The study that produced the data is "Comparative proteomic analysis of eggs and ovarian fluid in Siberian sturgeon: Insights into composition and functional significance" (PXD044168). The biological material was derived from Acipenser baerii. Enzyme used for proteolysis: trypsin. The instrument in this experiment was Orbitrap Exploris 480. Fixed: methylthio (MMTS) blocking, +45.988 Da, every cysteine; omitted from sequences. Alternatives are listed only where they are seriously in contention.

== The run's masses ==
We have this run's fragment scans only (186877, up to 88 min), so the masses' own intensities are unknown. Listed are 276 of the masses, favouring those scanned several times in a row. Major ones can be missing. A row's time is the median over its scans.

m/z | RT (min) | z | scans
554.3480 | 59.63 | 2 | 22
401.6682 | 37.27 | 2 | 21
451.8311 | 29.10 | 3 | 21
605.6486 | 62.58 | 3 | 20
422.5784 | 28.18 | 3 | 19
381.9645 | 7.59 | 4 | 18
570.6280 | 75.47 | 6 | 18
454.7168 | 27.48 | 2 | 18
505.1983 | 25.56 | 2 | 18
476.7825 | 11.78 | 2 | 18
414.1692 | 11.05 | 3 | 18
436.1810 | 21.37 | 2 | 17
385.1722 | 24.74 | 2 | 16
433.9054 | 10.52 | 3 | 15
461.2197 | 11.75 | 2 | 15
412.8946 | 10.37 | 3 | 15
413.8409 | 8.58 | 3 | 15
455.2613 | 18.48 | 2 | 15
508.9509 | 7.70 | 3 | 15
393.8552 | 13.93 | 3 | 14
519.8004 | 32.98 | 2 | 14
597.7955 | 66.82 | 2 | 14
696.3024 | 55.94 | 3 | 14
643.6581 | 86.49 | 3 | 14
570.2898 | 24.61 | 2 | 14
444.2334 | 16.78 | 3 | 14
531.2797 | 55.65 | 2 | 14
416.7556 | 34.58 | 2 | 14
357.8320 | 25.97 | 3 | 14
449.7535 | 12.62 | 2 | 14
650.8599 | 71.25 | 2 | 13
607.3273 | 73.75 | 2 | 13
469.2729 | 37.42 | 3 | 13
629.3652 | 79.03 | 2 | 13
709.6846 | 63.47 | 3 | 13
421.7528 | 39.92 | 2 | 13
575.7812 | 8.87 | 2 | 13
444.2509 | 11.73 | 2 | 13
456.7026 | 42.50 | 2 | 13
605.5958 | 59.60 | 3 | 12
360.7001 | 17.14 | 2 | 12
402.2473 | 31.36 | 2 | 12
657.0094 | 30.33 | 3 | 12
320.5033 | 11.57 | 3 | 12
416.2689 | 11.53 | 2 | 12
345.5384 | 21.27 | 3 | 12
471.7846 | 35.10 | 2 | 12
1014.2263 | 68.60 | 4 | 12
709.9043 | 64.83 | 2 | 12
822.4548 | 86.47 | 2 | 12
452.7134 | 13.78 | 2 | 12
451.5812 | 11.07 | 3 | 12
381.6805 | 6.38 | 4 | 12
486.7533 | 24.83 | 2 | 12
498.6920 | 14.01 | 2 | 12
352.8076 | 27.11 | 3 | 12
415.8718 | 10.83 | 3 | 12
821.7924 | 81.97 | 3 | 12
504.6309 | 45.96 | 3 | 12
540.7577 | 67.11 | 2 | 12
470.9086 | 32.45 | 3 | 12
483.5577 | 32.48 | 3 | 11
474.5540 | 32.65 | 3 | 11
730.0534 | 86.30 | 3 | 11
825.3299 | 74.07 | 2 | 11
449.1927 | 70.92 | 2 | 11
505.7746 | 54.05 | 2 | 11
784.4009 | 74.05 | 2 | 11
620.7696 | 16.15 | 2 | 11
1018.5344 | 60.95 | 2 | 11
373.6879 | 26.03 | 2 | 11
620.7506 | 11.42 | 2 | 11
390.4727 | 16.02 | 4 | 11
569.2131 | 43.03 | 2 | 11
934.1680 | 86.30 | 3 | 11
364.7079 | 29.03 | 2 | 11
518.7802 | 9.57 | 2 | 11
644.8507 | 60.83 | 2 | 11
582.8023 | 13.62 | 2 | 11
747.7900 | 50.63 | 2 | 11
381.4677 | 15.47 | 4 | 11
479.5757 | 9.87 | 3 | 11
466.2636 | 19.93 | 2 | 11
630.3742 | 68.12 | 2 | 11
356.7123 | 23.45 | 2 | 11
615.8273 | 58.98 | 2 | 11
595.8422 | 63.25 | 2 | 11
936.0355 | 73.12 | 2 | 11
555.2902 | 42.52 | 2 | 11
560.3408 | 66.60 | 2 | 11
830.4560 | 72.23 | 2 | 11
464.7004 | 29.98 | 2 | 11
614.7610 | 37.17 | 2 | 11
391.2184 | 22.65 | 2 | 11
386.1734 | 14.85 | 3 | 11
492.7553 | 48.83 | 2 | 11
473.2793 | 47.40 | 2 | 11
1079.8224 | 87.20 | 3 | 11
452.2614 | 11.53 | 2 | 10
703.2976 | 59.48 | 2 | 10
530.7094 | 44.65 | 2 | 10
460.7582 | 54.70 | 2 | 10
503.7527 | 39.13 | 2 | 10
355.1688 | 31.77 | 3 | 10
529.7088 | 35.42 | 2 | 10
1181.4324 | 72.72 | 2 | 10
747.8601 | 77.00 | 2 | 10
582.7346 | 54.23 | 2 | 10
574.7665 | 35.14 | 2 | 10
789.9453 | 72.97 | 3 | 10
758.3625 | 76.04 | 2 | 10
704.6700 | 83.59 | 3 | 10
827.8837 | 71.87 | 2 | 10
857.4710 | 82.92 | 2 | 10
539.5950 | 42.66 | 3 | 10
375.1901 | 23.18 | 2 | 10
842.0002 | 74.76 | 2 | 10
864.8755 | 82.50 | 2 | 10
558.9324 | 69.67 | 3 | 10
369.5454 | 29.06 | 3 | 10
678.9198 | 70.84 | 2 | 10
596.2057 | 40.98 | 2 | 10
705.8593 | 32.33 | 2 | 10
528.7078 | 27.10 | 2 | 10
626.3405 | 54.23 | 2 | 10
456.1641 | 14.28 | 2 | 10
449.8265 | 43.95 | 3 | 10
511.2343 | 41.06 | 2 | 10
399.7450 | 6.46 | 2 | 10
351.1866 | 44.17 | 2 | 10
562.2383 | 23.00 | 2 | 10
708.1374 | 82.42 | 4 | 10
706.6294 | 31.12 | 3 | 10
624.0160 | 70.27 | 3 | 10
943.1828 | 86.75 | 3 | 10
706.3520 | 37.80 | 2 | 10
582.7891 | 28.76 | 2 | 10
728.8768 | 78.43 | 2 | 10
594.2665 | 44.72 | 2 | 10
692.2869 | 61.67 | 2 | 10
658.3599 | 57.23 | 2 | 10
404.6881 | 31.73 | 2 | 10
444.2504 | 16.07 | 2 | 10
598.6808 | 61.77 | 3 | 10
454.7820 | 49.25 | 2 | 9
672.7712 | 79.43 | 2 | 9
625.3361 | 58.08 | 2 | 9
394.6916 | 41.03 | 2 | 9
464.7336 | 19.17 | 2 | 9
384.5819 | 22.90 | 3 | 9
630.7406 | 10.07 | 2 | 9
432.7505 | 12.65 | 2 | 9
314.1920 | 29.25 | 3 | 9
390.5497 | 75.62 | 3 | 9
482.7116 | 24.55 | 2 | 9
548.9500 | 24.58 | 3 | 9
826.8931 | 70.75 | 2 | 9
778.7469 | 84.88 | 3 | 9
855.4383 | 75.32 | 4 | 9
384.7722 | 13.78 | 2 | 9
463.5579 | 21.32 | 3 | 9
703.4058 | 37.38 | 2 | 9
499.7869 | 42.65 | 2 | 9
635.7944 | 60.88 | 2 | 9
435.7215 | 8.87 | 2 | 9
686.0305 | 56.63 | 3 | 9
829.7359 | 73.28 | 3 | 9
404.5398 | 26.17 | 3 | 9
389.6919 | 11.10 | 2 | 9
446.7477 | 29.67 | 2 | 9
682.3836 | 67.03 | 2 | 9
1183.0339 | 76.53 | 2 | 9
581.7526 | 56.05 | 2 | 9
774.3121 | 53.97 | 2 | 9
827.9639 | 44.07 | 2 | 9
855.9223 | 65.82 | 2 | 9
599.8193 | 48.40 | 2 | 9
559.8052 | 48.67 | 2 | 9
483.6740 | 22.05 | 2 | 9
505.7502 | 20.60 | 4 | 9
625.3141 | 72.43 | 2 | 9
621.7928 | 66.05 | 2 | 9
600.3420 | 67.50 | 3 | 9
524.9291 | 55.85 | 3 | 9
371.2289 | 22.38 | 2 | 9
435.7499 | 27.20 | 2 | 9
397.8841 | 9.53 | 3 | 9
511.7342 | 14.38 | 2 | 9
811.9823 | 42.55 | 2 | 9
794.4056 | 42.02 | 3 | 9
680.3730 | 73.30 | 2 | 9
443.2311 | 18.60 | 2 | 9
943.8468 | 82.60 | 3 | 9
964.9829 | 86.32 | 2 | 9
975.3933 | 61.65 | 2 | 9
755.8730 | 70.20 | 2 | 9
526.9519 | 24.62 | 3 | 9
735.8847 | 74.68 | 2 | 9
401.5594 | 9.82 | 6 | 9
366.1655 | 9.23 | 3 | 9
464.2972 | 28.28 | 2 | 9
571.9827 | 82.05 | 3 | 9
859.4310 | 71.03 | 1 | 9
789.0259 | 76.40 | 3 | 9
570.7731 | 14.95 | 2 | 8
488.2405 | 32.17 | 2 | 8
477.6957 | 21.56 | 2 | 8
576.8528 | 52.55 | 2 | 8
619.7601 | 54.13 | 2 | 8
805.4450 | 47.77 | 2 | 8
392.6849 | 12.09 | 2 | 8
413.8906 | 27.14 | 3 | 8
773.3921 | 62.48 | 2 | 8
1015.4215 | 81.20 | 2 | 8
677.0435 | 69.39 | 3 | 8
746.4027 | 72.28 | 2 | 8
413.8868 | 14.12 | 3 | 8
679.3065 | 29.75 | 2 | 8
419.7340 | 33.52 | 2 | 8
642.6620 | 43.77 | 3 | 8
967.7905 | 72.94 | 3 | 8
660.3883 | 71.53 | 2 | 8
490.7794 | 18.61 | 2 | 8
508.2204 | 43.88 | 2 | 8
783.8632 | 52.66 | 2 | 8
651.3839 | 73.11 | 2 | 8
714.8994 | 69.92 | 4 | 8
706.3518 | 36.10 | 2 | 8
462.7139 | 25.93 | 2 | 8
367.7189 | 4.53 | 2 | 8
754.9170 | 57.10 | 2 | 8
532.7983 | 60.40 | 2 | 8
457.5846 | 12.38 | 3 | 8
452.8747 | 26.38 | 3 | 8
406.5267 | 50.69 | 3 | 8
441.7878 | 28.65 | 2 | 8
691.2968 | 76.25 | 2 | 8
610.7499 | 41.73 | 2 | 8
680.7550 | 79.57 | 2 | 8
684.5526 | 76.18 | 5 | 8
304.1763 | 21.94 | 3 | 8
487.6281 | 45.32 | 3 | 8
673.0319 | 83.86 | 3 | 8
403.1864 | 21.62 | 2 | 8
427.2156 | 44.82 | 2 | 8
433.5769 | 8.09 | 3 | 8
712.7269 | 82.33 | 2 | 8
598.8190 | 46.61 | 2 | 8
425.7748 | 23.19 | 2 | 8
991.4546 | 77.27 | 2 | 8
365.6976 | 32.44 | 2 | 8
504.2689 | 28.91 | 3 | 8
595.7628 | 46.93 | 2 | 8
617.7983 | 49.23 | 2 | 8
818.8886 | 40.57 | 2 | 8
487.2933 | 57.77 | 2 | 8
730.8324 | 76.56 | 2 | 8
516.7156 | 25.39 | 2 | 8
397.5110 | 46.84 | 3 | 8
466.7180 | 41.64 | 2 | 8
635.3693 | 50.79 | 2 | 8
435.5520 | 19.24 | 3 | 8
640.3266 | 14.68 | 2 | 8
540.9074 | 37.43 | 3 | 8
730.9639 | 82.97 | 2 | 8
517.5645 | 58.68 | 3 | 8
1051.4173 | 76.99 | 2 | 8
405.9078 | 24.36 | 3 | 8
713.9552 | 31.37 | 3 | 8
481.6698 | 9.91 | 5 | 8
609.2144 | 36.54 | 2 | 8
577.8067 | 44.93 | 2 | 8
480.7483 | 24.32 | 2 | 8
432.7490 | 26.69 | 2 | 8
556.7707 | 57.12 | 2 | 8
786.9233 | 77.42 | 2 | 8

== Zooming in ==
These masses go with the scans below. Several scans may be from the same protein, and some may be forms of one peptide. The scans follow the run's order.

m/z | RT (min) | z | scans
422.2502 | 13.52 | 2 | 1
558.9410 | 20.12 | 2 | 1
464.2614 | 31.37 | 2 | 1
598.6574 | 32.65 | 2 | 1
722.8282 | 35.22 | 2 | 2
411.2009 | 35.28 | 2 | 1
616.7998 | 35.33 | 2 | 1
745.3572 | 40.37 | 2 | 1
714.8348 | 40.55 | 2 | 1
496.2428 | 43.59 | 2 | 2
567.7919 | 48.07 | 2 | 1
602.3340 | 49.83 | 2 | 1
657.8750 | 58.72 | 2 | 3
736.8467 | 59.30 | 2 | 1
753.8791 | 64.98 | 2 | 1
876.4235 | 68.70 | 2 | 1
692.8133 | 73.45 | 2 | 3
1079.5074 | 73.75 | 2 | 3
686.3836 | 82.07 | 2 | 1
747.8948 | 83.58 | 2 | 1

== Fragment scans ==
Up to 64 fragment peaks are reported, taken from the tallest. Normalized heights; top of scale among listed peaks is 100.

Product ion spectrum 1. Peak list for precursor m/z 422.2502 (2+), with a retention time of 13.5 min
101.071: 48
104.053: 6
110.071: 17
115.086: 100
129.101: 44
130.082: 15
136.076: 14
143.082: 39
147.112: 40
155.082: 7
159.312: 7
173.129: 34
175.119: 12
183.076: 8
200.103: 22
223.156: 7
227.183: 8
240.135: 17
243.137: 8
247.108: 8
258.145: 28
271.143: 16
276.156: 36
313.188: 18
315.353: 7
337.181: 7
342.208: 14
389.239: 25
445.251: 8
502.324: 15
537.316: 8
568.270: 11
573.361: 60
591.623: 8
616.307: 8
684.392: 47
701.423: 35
Peak identities: y1 147.112, y2 276.156, y3 389.239, y4 502.324, y5 573.361, y6 701.423, b2 143.082, b3 271.143, y1-H2O 129.101, y2-H2O 258.145, y6-NH3 684.392, y6-H2O++ 342.208, a2 115.086, internal AQ 200.103, internal QAL 313.188, Q immonium 101.071
What it could be:
1) AAQALIEK (99%)

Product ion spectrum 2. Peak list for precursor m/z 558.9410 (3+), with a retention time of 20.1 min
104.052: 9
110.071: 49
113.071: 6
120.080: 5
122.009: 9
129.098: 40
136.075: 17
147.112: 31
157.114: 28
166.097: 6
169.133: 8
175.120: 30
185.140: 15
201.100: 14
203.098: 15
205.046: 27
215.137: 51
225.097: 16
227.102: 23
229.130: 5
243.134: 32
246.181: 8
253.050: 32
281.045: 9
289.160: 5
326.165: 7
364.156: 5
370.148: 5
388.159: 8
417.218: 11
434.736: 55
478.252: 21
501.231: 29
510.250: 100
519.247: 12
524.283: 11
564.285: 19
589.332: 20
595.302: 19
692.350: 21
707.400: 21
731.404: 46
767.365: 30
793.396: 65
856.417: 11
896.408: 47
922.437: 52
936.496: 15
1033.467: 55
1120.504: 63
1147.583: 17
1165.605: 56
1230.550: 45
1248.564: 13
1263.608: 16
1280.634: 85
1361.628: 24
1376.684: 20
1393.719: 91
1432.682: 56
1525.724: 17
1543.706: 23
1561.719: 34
Peak identities: y1 175.120, y4 524.283, y6 767.365, y7 896.408, y8 1033.467, y9 1120.504, y10 1248.564, y11 1361.628, y12 1432.682, y13 1561.719, b2 243.134, y10-H2O 1230.550, y13-H2O 1543.706, a2 215.137, H immonium 110.071, Y immonium 136.075
What it could be:
1) IEALQSHENESVYR (99%)
Likely co-fragmented peptide: VPETQFQNR, charge 2, m/z 559.78; its peaks: y2 289.160, y3 417.218, y4 564.285, y5 692.350, y6 793.396, y7 922.437

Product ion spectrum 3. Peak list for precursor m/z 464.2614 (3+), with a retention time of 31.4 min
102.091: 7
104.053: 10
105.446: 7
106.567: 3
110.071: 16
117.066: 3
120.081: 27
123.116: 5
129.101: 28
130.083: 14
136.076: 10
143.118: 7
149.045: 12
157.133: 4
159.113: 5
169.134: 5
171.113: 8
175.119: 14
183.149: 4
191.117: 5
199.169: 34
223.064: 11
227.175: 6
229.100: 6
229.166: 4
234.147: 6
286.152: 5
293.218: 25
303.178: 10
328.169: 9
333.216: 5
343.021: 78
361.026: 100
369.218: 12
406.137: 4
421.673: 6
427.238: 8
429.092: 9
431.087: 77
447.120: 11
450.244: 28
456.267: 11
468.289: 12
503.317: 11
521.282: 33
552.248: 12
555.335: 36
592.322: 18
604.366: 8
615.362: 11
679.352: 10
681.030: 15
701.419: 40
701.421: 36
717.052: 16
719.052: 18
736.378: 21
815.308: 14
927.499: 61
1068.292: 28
Peak identities: y1 175.119, y2 303.178, y3 450.244, y4 521.282, y5 592.322, y6 679.352, y7 736.378, b4 456.267, b5 555.335, y2-NH3 286.152, internal PMV 328.169, internal PMVV 427.238, M immonium 104.053, F immonium 120.081
What it could be:
1) KPMVVVGSAAFQR as its M+1 isotope (99%)

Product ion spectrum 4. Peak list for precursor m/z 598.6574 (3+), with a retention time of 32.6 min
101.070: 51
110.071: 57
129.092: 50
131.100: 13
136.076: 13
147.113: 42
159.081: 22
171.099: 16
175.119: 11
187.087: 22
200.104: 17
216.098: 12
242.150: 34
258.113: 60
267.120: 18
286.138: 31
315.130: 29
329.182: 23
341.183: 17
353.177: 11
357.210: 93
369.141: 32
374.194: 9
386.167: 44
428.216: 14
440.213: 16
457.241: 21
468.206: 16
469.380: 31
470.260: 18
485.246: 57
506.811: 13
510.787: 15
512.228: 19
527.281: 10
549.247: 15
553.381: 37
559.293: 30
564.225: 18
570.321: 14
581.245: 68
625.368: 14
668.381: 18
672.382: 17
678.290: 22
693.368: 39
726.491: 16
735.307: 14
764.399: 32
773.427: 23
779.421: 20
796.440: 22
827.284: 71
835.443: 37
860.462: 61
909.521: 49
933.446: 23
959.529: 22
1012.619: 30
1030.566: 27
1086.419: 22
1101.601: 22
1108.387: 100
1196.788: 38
Peak identities: y1 175.119, y5 559.293, y6 672.382, y7 773.427, y8 860.462, y9 959.529, y10 1030.566, y11 1101.601, b7 693.368, b8 764.399, b9 835.443, b8-NH3++ 374.194, internal GAA 200.104, internal AAV 242.150, internal DGAA 315.130, internal AAVS 329.182, Q immonium 101.070, H immonium 110.071
What it could be:
1) KDGAAIHAAVSTIAQNAR (90%)

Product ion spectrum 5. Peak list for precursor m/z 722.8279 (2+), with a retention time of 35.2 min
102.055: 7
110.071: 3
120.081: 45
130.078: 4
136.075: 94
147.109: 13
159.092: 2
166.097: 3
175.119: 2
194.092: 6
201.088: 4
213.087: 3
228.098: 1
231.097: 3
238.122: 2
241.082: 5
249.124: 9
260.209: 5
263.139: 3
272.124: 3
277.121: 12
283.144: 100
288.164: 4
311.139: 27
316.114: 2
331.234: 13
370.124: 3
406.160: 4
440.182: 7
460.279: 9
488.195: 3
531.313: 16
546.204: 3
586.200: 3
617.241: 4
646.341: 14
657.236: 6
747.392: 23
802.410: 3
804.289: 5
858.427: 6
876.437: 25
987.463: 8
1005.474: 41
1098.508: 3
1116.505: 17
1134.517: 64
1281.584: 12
Peak identities: y3 331.234, y4 460.279, y5 531.313, y6 646.341, y7 747.392, y8 876.437, y9 1005.474, y10 1134.517, y11 1281.584, b2 311.139, b3 440.182, y8-H2O 858.427, y9-H2O 987.463, y10-H2O 1116.505, a2 283.144, internal AE 201.088, internal ET-H2O 213.087, internal ET 231.097, internal FE-CO 249.124, internal AEA 272.124, internal FE 277.121, internal DAE 316.114, internal FEE 406.160, E immonium 102.055, F immonium 120.081, Y immonium 136.075
What it could be:
1) YFEEETDAEALK (99%)

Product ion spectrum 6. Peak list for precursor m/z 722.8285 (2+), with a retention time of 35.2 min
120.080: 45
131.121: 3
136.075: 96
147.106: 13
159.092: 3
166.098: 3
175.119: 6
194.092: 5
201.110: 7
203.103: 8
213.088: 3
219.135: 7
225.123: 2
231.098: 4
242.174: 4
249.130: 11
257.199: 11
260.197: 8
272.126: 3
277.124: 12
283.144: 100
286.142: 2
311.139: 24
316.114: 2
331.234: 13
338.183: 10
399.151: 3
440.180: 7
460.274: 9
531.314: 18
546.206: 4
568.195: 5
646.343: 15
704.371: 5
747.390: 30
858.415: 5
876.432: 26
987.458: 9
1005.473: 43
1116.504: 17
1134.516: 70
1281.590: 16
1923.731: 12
Same precursor as scan 5 and at about the same time. Shared peaks include that scan's y4, y5, y6, y7, y8, y9, y10 and y11.
Peak identities: y2 260.197, y3 331.234, y4 460.274, y5 531.314, y6 646.343, y7 747.390, y8 876.432, y9 1005.473, y10 1134.516, y11 1281.590, b2 311.139, b3 440.180, y8-H2O 858.415, y9-H2O 987.458, y10-H2O 1116.504, a2 283.144, internal ET-CO 203.103, internal ET-H2O 213.088, internal ET 231.098, internal AEA 272.126, internal DAE 316.114, F immonium 120.080, Y immonium 136.075
What it could be:
1) YFEEETDAEALK (99%)

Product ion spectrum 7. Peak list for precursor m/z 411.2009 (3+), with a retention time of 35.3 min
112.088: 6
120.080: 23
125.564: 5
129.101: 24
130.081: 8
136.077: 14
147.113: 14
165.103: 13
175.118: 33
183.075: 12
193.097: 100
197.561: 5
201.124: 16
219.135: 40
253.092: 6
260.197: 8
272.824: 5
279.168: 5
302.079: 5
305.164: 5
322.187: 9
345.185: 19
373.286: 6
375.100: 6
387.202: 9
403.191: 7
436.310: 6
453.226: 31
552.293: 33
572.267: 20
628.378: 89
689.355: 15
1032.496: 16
Peak identities: y1 175.118, y2 322.187, y3 453.226, y4 552.293, y5 689.355, y5++ 345.185, y8 1032.496, y2-NH3 305.164, y9-NH3++ 572.267, b2-NH3 183.075, R-NH3 immonium 112.088, F immonium 120.080
What it could be:
1) AQDLDHVMFR (99%)

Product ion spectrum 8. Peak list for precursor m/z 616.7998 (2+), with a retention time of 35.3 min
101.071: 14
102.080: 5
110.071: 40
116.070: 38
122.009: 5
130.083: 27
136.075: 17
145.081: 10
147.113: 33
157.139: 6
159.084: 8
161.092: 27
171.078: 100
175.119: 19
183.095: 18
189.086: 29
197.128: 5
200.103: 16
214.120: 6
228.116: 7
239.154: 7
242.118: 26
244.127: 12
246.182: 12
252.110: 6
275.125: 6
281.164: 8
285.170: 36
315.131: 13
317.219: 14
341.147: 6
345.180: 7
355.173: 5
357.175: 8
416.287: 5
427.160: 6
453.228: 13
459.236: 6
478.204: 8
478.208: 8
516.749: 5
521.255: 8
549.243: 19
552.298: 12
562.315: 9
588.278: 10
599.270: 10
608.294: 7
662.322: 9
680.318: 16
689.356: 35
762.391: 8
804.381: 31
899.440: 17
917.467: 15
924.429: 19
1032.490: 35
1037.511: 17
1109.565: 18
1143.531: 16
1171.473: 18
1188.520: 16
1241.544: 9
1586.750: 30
Peak identities: y1 175.119, y3 453.228, y4 552.298, y5 689.356, y5++ 345.180, y6 804.381, y7 917.467, y7++ 459.236, y8 1032.490, y8++ 516.749, b2 200.103, b3 315.131, y9-NH3 1143.531, internal QDL 357.175, Q immonium 101.071, H immonium 110.071
What it could be:
1) AQDLDHVMFR as its M+1 isotope (99%)

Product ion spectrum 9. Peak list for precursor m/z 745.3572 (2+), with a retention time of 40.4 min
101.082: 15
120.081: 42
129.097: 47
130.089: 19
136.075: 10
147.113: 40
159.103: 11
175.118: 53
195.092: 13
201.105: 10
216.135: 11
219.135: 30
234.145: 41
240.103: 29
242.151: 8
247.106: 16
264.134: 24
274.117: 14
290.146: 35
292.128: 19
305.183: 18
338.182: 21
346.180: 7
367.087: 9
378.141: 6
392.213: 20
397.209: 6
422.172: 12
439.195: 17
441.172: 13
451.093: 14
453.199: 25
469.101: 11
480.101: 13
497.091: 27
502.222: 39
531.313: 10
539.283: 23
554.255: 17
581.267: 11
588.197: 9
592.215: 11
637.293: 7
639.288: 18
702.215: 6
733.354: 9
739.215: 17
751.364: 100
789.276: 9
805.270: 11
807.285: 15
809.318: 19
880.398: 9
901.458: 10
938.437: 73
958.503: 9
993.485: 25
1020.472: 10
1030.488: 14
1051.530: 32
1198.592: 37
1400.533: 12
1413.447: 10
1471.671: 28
Peak identities: y1 175.118, y2 290.146, y4 502.222, y5 639.288, y8 938.437, y9 1051.530, y10 1198.592, b2 292.128, b3 439.195, b2-H2O 274.117, b3-NH3 422.172, a2 264.134, F immonium 120.081, Y immonium 136.075
What it could be:
1) QYFIGELHPDDR (99%)

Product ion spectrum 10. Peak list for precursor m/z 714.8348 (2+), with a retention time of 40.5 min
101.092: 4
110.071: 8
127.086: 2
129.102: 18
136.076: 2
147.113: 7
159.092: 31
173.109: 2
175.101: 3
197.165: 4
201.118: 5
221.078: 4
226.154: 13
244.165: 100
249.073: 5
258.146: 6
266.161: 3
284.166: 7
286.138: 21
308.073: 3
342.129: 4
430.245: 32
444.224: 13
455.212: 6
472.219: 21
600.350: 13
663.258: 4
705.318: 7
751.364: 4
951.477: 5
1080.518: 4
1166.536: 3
Peak identities: y1 147.113, y7 751.364, y9 951.477, y10 1080.518, b2 249.073, y1-H2O 129.102, a2 221.078, prec-H2O++ 705.318
What it could be:
1) VCVETVESGVMTK as its M+1 isotope (90%)

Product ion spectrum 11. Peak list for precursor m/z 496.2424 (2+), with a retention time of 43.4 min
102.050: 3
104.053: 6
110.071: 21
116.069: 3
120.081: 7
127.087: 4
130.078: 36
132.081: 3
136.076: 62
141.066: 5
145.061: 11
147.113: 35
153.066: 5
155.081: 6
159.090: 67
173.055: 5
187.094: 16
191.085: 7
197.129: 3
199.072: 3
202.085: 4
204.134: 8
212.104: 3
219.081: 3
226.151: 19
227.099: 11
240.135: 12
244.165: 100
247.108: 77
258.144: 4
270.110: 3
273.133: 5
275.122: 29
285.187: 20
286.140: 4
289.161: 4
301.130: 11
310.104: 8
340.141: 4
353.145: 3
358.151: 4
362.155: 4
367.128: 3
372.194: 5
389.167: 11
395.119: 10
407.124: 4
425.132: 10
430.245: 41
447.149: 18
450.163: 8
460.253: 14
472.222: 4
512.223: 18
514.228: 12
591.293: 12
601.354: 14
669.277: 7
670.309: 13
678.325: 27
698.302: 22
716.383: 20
Peak identities: no assignments
What it could be: unidentified
A peptide near this m/z would explain some peaks: HYGPGWLSMANAGK, charge 3, m/z 496.91; its peaks: y1 147.113, y2 204.134, b2 301.130, b3 358.151, y5 460.253, b5 512.223, y6 591.293, y7 678.325, b6 698.302

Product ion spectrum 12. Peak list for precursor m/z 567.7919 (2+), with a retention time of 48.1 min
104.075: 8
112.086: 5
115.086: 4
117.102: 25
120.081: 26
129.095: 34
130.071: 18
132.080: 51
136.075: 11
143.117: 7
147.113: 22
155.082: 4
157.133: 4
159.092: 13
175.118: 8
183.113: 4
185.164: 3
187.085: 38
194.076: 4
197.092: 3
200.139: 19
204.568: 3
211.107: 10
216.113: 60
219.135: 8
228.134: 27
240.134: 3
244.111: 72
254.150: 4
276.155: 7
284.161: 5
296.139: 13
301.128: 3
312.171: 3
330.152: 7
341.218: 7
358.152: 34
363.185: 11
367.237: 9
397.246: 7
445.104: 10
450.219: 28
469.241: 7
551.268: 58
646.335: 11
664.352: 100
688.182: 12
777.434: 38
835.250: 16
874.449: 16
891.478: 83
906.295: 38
Peak identities: y1 147.113, y2 276.155, y3 363.185, y4 450.219, y5 551.268, y6 664.352, y7 777.434, y8 891.478, b2 244.111, b3 358.152, y6-H2O 646.335, y8-NH3 874.449, a2 216.113, a3 330.152, internal NI-CO 200.139, internal NI 228.134, internal WN 301.128, internal NIL 341.218, W immonium 159.092
What it could be:
1) GWNILTSSEK (99%)

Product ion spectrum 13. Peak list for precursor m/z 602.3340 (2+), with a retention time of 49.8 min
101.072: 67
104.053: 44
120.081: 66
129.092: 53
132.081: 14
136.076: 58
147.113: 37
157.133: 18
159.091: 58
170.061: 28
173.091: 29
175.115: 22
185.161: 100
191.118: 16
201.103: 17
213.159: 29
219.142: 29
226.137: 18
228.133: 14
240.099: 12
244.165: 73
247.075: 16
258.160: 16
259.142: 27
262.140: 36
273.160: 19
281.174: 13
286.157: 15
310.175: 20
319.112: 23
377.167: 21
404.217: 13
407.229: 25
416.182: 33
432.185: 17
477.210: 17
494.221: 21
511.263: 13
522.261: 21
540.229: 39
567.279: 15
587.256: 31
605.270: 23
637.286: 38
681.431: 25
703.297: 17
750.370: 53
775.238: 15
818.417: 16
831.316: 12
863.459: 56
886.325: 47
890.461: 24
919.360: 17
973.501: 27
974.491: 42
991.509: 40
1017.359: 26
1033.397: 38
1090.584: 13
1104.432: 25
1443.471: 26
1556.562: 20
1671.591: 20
Peak identities: y1 147.113, y2 244.165, y3 407.229, y4 522.261, y5 637.286, y6 750.370, y7 863.459, y8 991.509, y9 1090.584, b2 213.159, y8-H2O 973.501, y8-NH3 974.491, a2 185.161, Q immonium 101.072, Y immonium 136.076
What it could be:
1) IVQLLDDYPK (99%)

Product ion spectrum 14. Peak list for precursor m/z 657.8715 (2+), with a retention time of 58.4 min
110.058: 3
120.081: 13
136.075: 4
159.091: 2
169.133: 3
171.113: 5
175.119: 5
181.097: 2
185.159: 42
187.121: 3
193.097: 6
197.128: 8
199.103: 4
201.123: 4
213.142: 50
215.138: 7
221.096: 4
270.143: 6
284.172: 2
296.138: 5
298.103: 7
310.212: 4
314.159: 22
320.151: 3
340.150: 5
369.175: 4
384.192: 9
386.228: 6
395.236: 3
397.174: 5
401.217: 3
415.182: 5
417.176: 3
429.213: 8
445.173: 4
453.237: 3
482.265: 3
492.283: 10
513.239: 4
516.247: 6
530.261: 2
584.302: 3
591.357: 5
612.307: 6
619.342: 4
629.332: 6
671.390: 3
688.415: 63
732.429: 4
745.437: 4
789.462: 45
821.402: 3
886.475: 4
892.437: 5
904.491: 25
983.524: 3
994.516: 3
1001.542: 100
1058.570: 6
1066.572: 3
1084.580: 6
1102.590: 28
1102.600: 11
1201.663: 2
Peak identities: y1 175.119, y5 591.357, y6 688.415, y7 789.462, y7++ 395.236, y8 904.491, y9 1001.542, y10 1102.590, y11 1201.663, y6-NH3 671.390, y7-H2O++ 386.228, y8-H2O 886.475, y9-H2O 983.524, y10-H2O 1084.580, internal PV-CO 169.133, internal PV 197.128, internal VT 201.123, internal PVGF 401.217, internal TPDT 415.182, F immonium 120.081
What it could be:
1) LVTPDTPVGFLR (99%)

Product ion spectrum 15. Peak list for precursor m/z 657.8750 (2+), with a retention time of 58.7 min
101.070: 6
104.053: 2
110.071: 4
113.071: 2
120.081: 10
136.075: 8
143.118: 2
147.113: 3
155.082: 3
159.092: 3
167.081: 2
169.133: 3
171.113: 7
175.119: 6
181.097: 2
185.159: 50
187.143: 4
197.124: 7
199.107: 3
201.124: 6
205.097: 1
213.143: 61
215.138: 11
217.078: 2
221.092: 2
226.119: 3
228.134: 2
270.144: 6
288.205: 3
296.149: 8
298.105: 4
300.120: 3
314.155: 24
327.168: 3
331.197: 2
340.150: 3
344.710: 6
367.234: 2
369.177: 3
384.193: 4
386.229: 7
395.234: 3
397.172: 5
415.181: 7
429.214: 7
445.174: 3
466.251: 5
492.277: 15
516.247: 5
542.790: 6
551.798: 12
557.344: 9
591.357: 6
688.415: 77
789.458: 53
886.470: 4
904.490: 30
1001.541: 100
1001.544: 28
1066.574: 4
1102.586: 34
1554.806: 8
Same precursor as scan 14 and at about the same time. The peaks in common include that scan's y1, y5, y6, y7, y7++, y8, y9 and y10.
Peak identities: y1 175.119, y2 288.205, y5 591.357, y6 688.415, y6++ 344.710, y7 789.458, y7++ 395.234, y8 904.490, y9 1001.541, y10 1102.586, y10++ 551.798, y7-H2O++ 386.229, y8-H2O 886.470, y10-H2O++ 542.790, internal TP-CO 171.113, internal TP-H2O 181.097, internal TP 199.107, internal VT 201.124, internal GF 205.097, internal TPDT 415.181, F immonium 120.081
What it could be:
1) LVTPDTPVGFLR (99%)

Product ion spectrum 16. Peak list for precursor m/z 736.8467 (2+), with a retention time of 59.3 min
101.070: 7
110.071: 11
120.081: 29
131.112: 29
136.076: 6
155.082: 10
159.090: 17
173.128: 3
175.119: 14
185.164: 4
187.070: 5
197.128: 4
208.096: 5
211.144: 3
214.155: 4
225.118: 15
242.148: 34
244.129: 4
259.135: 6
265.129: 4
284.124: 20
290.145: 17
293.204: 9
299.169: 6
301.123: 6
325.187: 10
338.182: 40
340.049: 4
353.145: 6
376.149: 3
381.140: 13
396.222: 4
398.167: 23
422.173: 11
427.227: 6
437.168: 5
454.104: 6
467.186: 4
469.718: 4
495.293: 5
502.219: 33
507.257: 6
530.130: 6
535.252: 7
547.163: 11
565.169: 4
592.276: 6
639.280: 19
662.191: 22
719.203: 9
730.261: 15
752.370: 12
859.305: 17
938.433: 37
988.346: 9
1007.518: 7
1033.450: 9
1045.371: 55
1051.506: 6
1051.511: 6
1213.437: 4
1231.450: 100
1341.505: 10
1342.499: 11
Against scan 9, this peptide measures about 17.02 Da lighter. The peaks in common include scan 9's y1, y2, y4, y5, y8 and y9. Shifted by that mass: scan 9's b3 to 422.173.
Peak identities: y1 175.119, y2 290.145, y4 502.219, y5 639.280, y6 752.370, y8 938.433, y8++ 469.718, y9 1051.511, b3 422.173, b4 535.252, b5 592.276, b9-NH3 1051.506, a4 507.257, Q immonium 101.070, H immonium 110.071, F immonium 120.081, Y immonium 136.076
What it could be:
1) (-17.03)-QYFIGELHPDDR (99%)
Likely co-fragmented peptide: IQWGEECQDYR, charge 2, m/z 736.80; its peaks: b2 242.148, y2 338.182, y5 730.261, y6 859.305, y7 988.346, y8 1045.371, y9 1231.450

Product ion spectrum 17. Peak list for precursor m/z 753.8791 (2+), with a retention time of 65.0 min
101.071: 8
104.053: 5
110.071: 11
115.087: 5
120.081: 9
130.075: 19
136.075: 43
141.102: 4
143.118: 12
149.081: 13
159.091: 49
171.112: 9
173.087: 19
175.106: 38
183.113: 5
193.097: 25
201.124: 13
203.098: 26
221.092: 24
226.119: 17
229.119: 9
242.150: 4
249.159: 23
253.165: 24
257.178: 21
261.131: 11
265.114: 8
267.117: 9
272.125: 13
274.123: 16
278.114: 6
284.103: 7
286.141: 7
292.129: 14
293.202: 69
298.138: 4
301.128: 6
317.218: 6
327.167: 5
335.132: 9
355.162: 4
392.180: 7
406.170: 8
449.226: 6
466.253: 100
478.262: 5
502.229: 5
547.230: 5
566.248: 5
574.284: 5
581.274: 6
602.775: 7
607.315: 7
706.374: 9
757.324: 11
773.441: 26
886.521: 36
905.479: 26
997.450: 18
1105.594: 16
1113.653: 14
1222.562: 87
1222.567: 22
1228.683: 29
Peak identities: y5 607.315, y6 706.374, y8 905.479, y10 1105.594, b3 272.125, Q immonium 101.071, M immonium 104.053
What it could be:
1) GDVESIQAVESMIK as its M+1 isotope (75%)

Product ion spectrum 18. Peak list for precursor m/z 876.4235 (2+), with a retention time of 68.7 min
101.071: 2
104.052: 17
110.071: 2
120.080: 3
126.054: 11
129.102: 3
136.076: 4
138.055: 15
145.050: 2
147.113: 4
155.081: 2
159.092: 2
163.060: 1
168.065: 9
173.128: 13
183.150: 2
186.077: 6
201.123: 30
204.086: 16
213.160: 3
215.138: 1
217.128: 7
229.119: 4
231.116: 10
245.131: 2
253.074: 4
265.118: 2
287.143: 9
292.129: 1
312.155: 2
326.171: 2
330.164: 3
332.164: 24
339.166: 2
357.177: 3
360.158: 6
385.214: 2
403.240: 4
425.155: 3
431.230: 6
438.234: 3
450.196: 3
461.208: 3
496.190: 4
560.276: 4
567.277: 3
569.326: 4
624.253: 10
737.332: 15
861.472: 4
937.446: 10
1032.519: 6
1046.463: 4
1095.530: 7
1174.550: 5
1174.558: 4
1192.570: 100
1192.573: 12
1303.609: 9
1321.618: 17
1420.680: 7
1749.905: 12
Peak identities: y1 147.113, y3 425.155, y4 496.190, y5 624.253, y6 737.332, y8 937.446, y10 1095.530, y11 1192.570, y12 1321.618, y13 1420.680, b2 201.123, b3 332.164, b4 431.230, b5 560.276, y1-H2O 129.102, y11-H2O 1174.558, y12-H2O 1303.609, a2 173.128, a4 403.240, internal PG 155.081, internal VL 213.160, internal VE 229.119, internal MV 231.116, internal LM 245.131, internal VEP 326.171, internal PGTT 357.177, internal MVE 360.158, internal PGTTVL 569.326, Q immonium 101.071, M immonium 104.052
What it could be:
1) SLMVEPGTTVLQACEK (99%)

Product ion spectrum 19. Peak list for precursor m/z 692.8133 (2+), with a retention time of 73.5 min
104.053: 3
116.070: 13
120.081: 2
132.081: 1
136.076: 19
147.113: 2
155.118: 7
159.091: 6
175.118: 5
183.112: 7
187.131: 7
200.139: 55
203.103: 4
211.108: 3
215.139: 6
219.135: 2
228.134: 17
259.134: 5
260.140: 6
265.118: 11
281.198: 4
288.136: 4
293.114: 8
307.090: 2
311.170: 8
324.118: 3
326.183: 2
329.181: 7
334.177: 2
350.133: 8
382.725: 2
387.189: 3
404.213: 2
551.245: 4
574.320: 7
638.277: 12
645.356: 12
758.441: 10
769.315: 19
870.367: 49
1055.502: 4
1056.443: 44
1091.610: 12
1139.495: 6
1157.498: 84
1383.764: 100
Peak identities: y1 175.118, y2 324.118, y4 551.245, y5 638.277, y6 769.315, y7 870.367, y8 1056.443, y9 1157.498, b2 228.134, b3 329.181, y2-NH3 307.090, y9-H2O 1139.495, b2-NH3 211.108, b3-H2O 311.170, a2 200.139, internal IT 215.139, internal TW-CO 260.140, internal TW 288.136, M immonium 104.053, W immonium 159.091
What it could be:
1) NITWTMSNLCR (99%)

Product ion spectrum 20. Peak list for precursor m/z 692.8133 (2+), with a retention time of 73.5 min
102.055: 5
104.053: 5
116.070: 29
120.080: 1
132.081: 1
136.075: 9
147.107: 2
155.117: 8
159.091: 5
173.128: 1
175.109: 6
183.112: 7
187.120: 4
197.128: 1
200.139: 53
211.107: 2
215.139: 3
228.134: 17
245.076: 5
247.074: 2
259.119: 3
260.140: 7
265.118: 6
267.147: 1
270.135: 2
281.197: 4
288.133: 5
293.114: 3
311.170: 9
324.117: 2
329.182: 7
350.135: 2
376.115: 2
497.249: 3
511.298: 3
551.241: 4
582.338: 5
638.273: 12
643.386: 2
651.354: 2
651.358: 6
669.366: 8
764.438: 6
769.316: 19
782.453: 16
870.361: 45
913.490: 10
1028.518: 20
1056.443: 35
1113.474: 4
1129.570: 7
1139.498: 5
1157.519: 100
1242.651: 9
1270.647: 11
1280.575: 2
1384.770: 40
The same precursor as scan 19 and at about the same time. The peaks in common include that scan's b2, b3, y2, y4, y5, y6, y7 and y8.
Peak identities: y2 324.117, y4 551.241, y5 638.273, y6 769.316, y7 870.361, y8 1056.443, b2 228.134, b3 329.182, b2-NH3 211.107, b3-H2O 311.170, b4-H2O 497.249, a2 200.139, M immonium 104.053, W immonium 159.091
What it could be:
1) NITWTMSNLCR (99%)

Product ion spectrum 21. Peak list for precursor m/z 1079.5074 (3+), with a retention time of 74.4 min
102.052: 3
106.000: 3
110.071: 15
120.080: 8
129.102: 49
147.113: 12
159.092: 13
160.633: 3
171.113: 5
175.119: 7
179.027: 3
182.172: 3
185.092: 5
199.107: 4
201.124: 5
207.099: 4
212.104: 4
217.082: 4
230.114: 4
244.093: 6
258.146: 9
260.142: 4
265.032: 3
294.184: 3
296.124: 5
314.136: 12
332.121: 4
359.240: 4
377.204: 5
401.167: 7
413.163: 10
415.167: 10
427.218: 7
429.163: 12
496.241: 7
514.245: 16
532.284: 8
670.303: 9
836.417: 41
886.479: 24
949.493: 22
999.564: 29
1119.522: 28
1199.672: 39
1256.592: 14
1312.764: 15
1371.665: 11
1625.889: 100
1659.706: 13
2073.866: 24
Peak identities: y1 147.113, y3 377.204, y8 836.417, y9 949.493, b2 265.032, b15 1659.706, b19 2073.866, y1-H2O 129.102, y2-H2O 258.146, internal PMAD 415.167, H immonium 110.071, F immonium 120.080
What it could be:
1) DCFIIYQGHHGDVGAPMADVILPGAAYTEK as its M+2 isotope (60%)

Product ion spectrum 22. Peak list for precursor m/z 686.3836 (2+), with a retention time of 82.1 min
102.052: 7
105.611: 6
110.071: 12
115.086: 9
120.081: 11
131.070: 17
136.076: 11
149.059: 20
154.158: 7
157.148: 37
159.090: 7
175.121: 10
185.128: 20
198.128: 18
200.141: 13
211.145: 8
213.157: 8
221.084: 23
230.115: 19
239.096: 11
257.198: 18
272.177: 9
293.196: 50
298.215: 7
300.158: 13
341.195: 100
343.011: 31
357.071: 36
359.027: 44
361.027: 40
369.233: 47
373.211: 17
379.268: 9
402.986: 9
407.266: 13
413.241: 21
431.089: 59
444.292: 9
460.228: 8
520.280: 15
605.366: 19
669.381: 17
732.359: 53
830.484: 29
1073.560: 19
Peak identities: y3 373.211, y4 520.280, y6 732.359, y9 1073.560, b2 185.128, b3 298.215, b4 413.241, F immonium 120.081
What it could be:
1) ALLDILPDFPEK as its M+1 isotope (99%)

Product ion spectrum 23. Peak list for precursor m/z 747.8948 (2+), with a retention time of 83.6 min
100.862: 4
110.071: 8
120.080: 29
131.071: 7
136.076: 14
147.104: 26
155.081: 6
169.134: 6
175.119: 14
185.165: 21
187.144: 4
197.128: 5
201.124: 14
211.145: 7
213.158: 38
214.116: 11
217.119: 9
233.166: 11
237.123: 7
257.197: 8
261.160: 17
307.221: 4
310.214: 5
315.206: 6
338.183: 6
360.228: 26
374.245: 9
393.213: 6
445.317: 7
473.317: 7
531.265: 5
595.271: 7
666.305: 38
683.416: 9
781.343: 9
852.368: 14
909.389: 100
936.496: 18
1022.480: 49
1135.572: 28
Peak identities: y1 175.119, y5 595.271, y6 666.305, y7 781.343, y8 852.368, y9 909.389, y10 1022.480, y11 1135.572, b2 213.158, b3 360.228, b4 473.317, a2 185.165, a4 445.317, internal LF-CO 233.166, internal LF 261.160, internal LFL 374.245, F immonium 120.080
What it could be:
1) VLFLLGADAGCITR (99%)

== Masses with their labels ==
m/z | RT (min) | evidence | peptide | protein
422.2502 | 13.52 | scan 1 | AAQALIEK | kpna1
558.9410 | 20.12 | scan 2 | IEALQSHENESVYR | kpna1
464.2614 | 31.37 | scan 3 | KPMVVVGSAAFQR as its M+1 isotope | NDUFS1
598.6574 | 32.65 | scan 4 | KDGAAIHAAVSTIAQNAR | NDUFS1
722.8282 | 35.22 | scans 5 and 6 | YFEEETDAEALK | kpna1
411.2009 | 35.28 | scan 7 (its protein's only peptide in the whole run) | AQDLDHVMFR | Phosphoacetylglucosamine mutase (A0A444U514) (rests on one peptide)
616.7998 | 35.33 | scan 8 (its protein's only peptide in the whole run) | AQDLDHVMFR as its M+1 isotope | Phosphoacetylglucosamine mutase (A0A444U514) (rests on one peptide)
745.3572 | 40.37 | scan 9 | QYFIGELHPDDR | CYB5A
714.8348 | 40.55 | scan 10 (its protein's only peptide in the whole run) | VCVETVESGVMTK as its M+1 isotope | IDH2 (rests on one peptide)
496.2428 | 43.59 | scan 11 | unknown | -
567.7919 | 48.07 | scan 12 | GWNILTSSEK | NDUFS1
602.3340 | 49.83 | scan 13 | IVQLLDDYPK | Large ribosomal subunit protein uL10 (A0A444UZJ6)
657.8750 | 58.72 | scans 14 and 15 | LVTPDTPVGFLR | kpna1
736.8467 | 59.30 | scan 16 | (-17.03)-QYFIGELHPDDR | CYB5A
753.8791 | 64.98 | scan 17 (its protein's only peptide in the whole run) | GDVESIQAVESMIK as its M+1 isotope (uncertain) | Leucine-rich PPR motif-containing protein, mitochondrial (A0A444UH05), if the peptide is right (rests on one peptide)
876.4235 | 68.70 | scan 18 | SLMVEPGTTVLQACEK | NDUFS1
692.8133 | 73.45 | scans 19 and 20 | NITWTMSNLCR | kpna1
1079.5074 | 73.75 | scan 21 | DCFIIYQGHHGDVGAPMADVILPGAAYTEK as its M+2 isotope (uncertain) | NDUFS1, if the peptide is right
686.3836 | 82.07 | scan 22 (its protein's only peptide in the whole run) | ALLDILPDFPEK as its M+1 isotope | Leucine-rich PPR motif-containing protein, mitochondrial (A0A444UH05) (rests on one peptide)
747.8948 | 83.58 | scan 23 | VLFLLGADAGCITR | NDUFS1

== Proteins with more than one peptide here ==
- Scans 1, 2, 5, 6, 14, 15, 19 and 20: 5 peptides of Importin subunit alpha (kpna1, A0AAD8DBN4, Acipenser oxyrinchus). These scans cover residues 210-232 and 467-500 of its 521 residues.
- Scans 3, 4, 12, 18 and 23: 5 peptides of NADH-ubiquinone oxidoreductase 75 kDa subunit, mitochondrial (NDUFS1, A0AAD8G1W5, Acipenser oxyrinchus). These scans cover residues 46-61, 105-114, 477-507 and 550-563 of its 733 residues. Scan 21 may belong here too.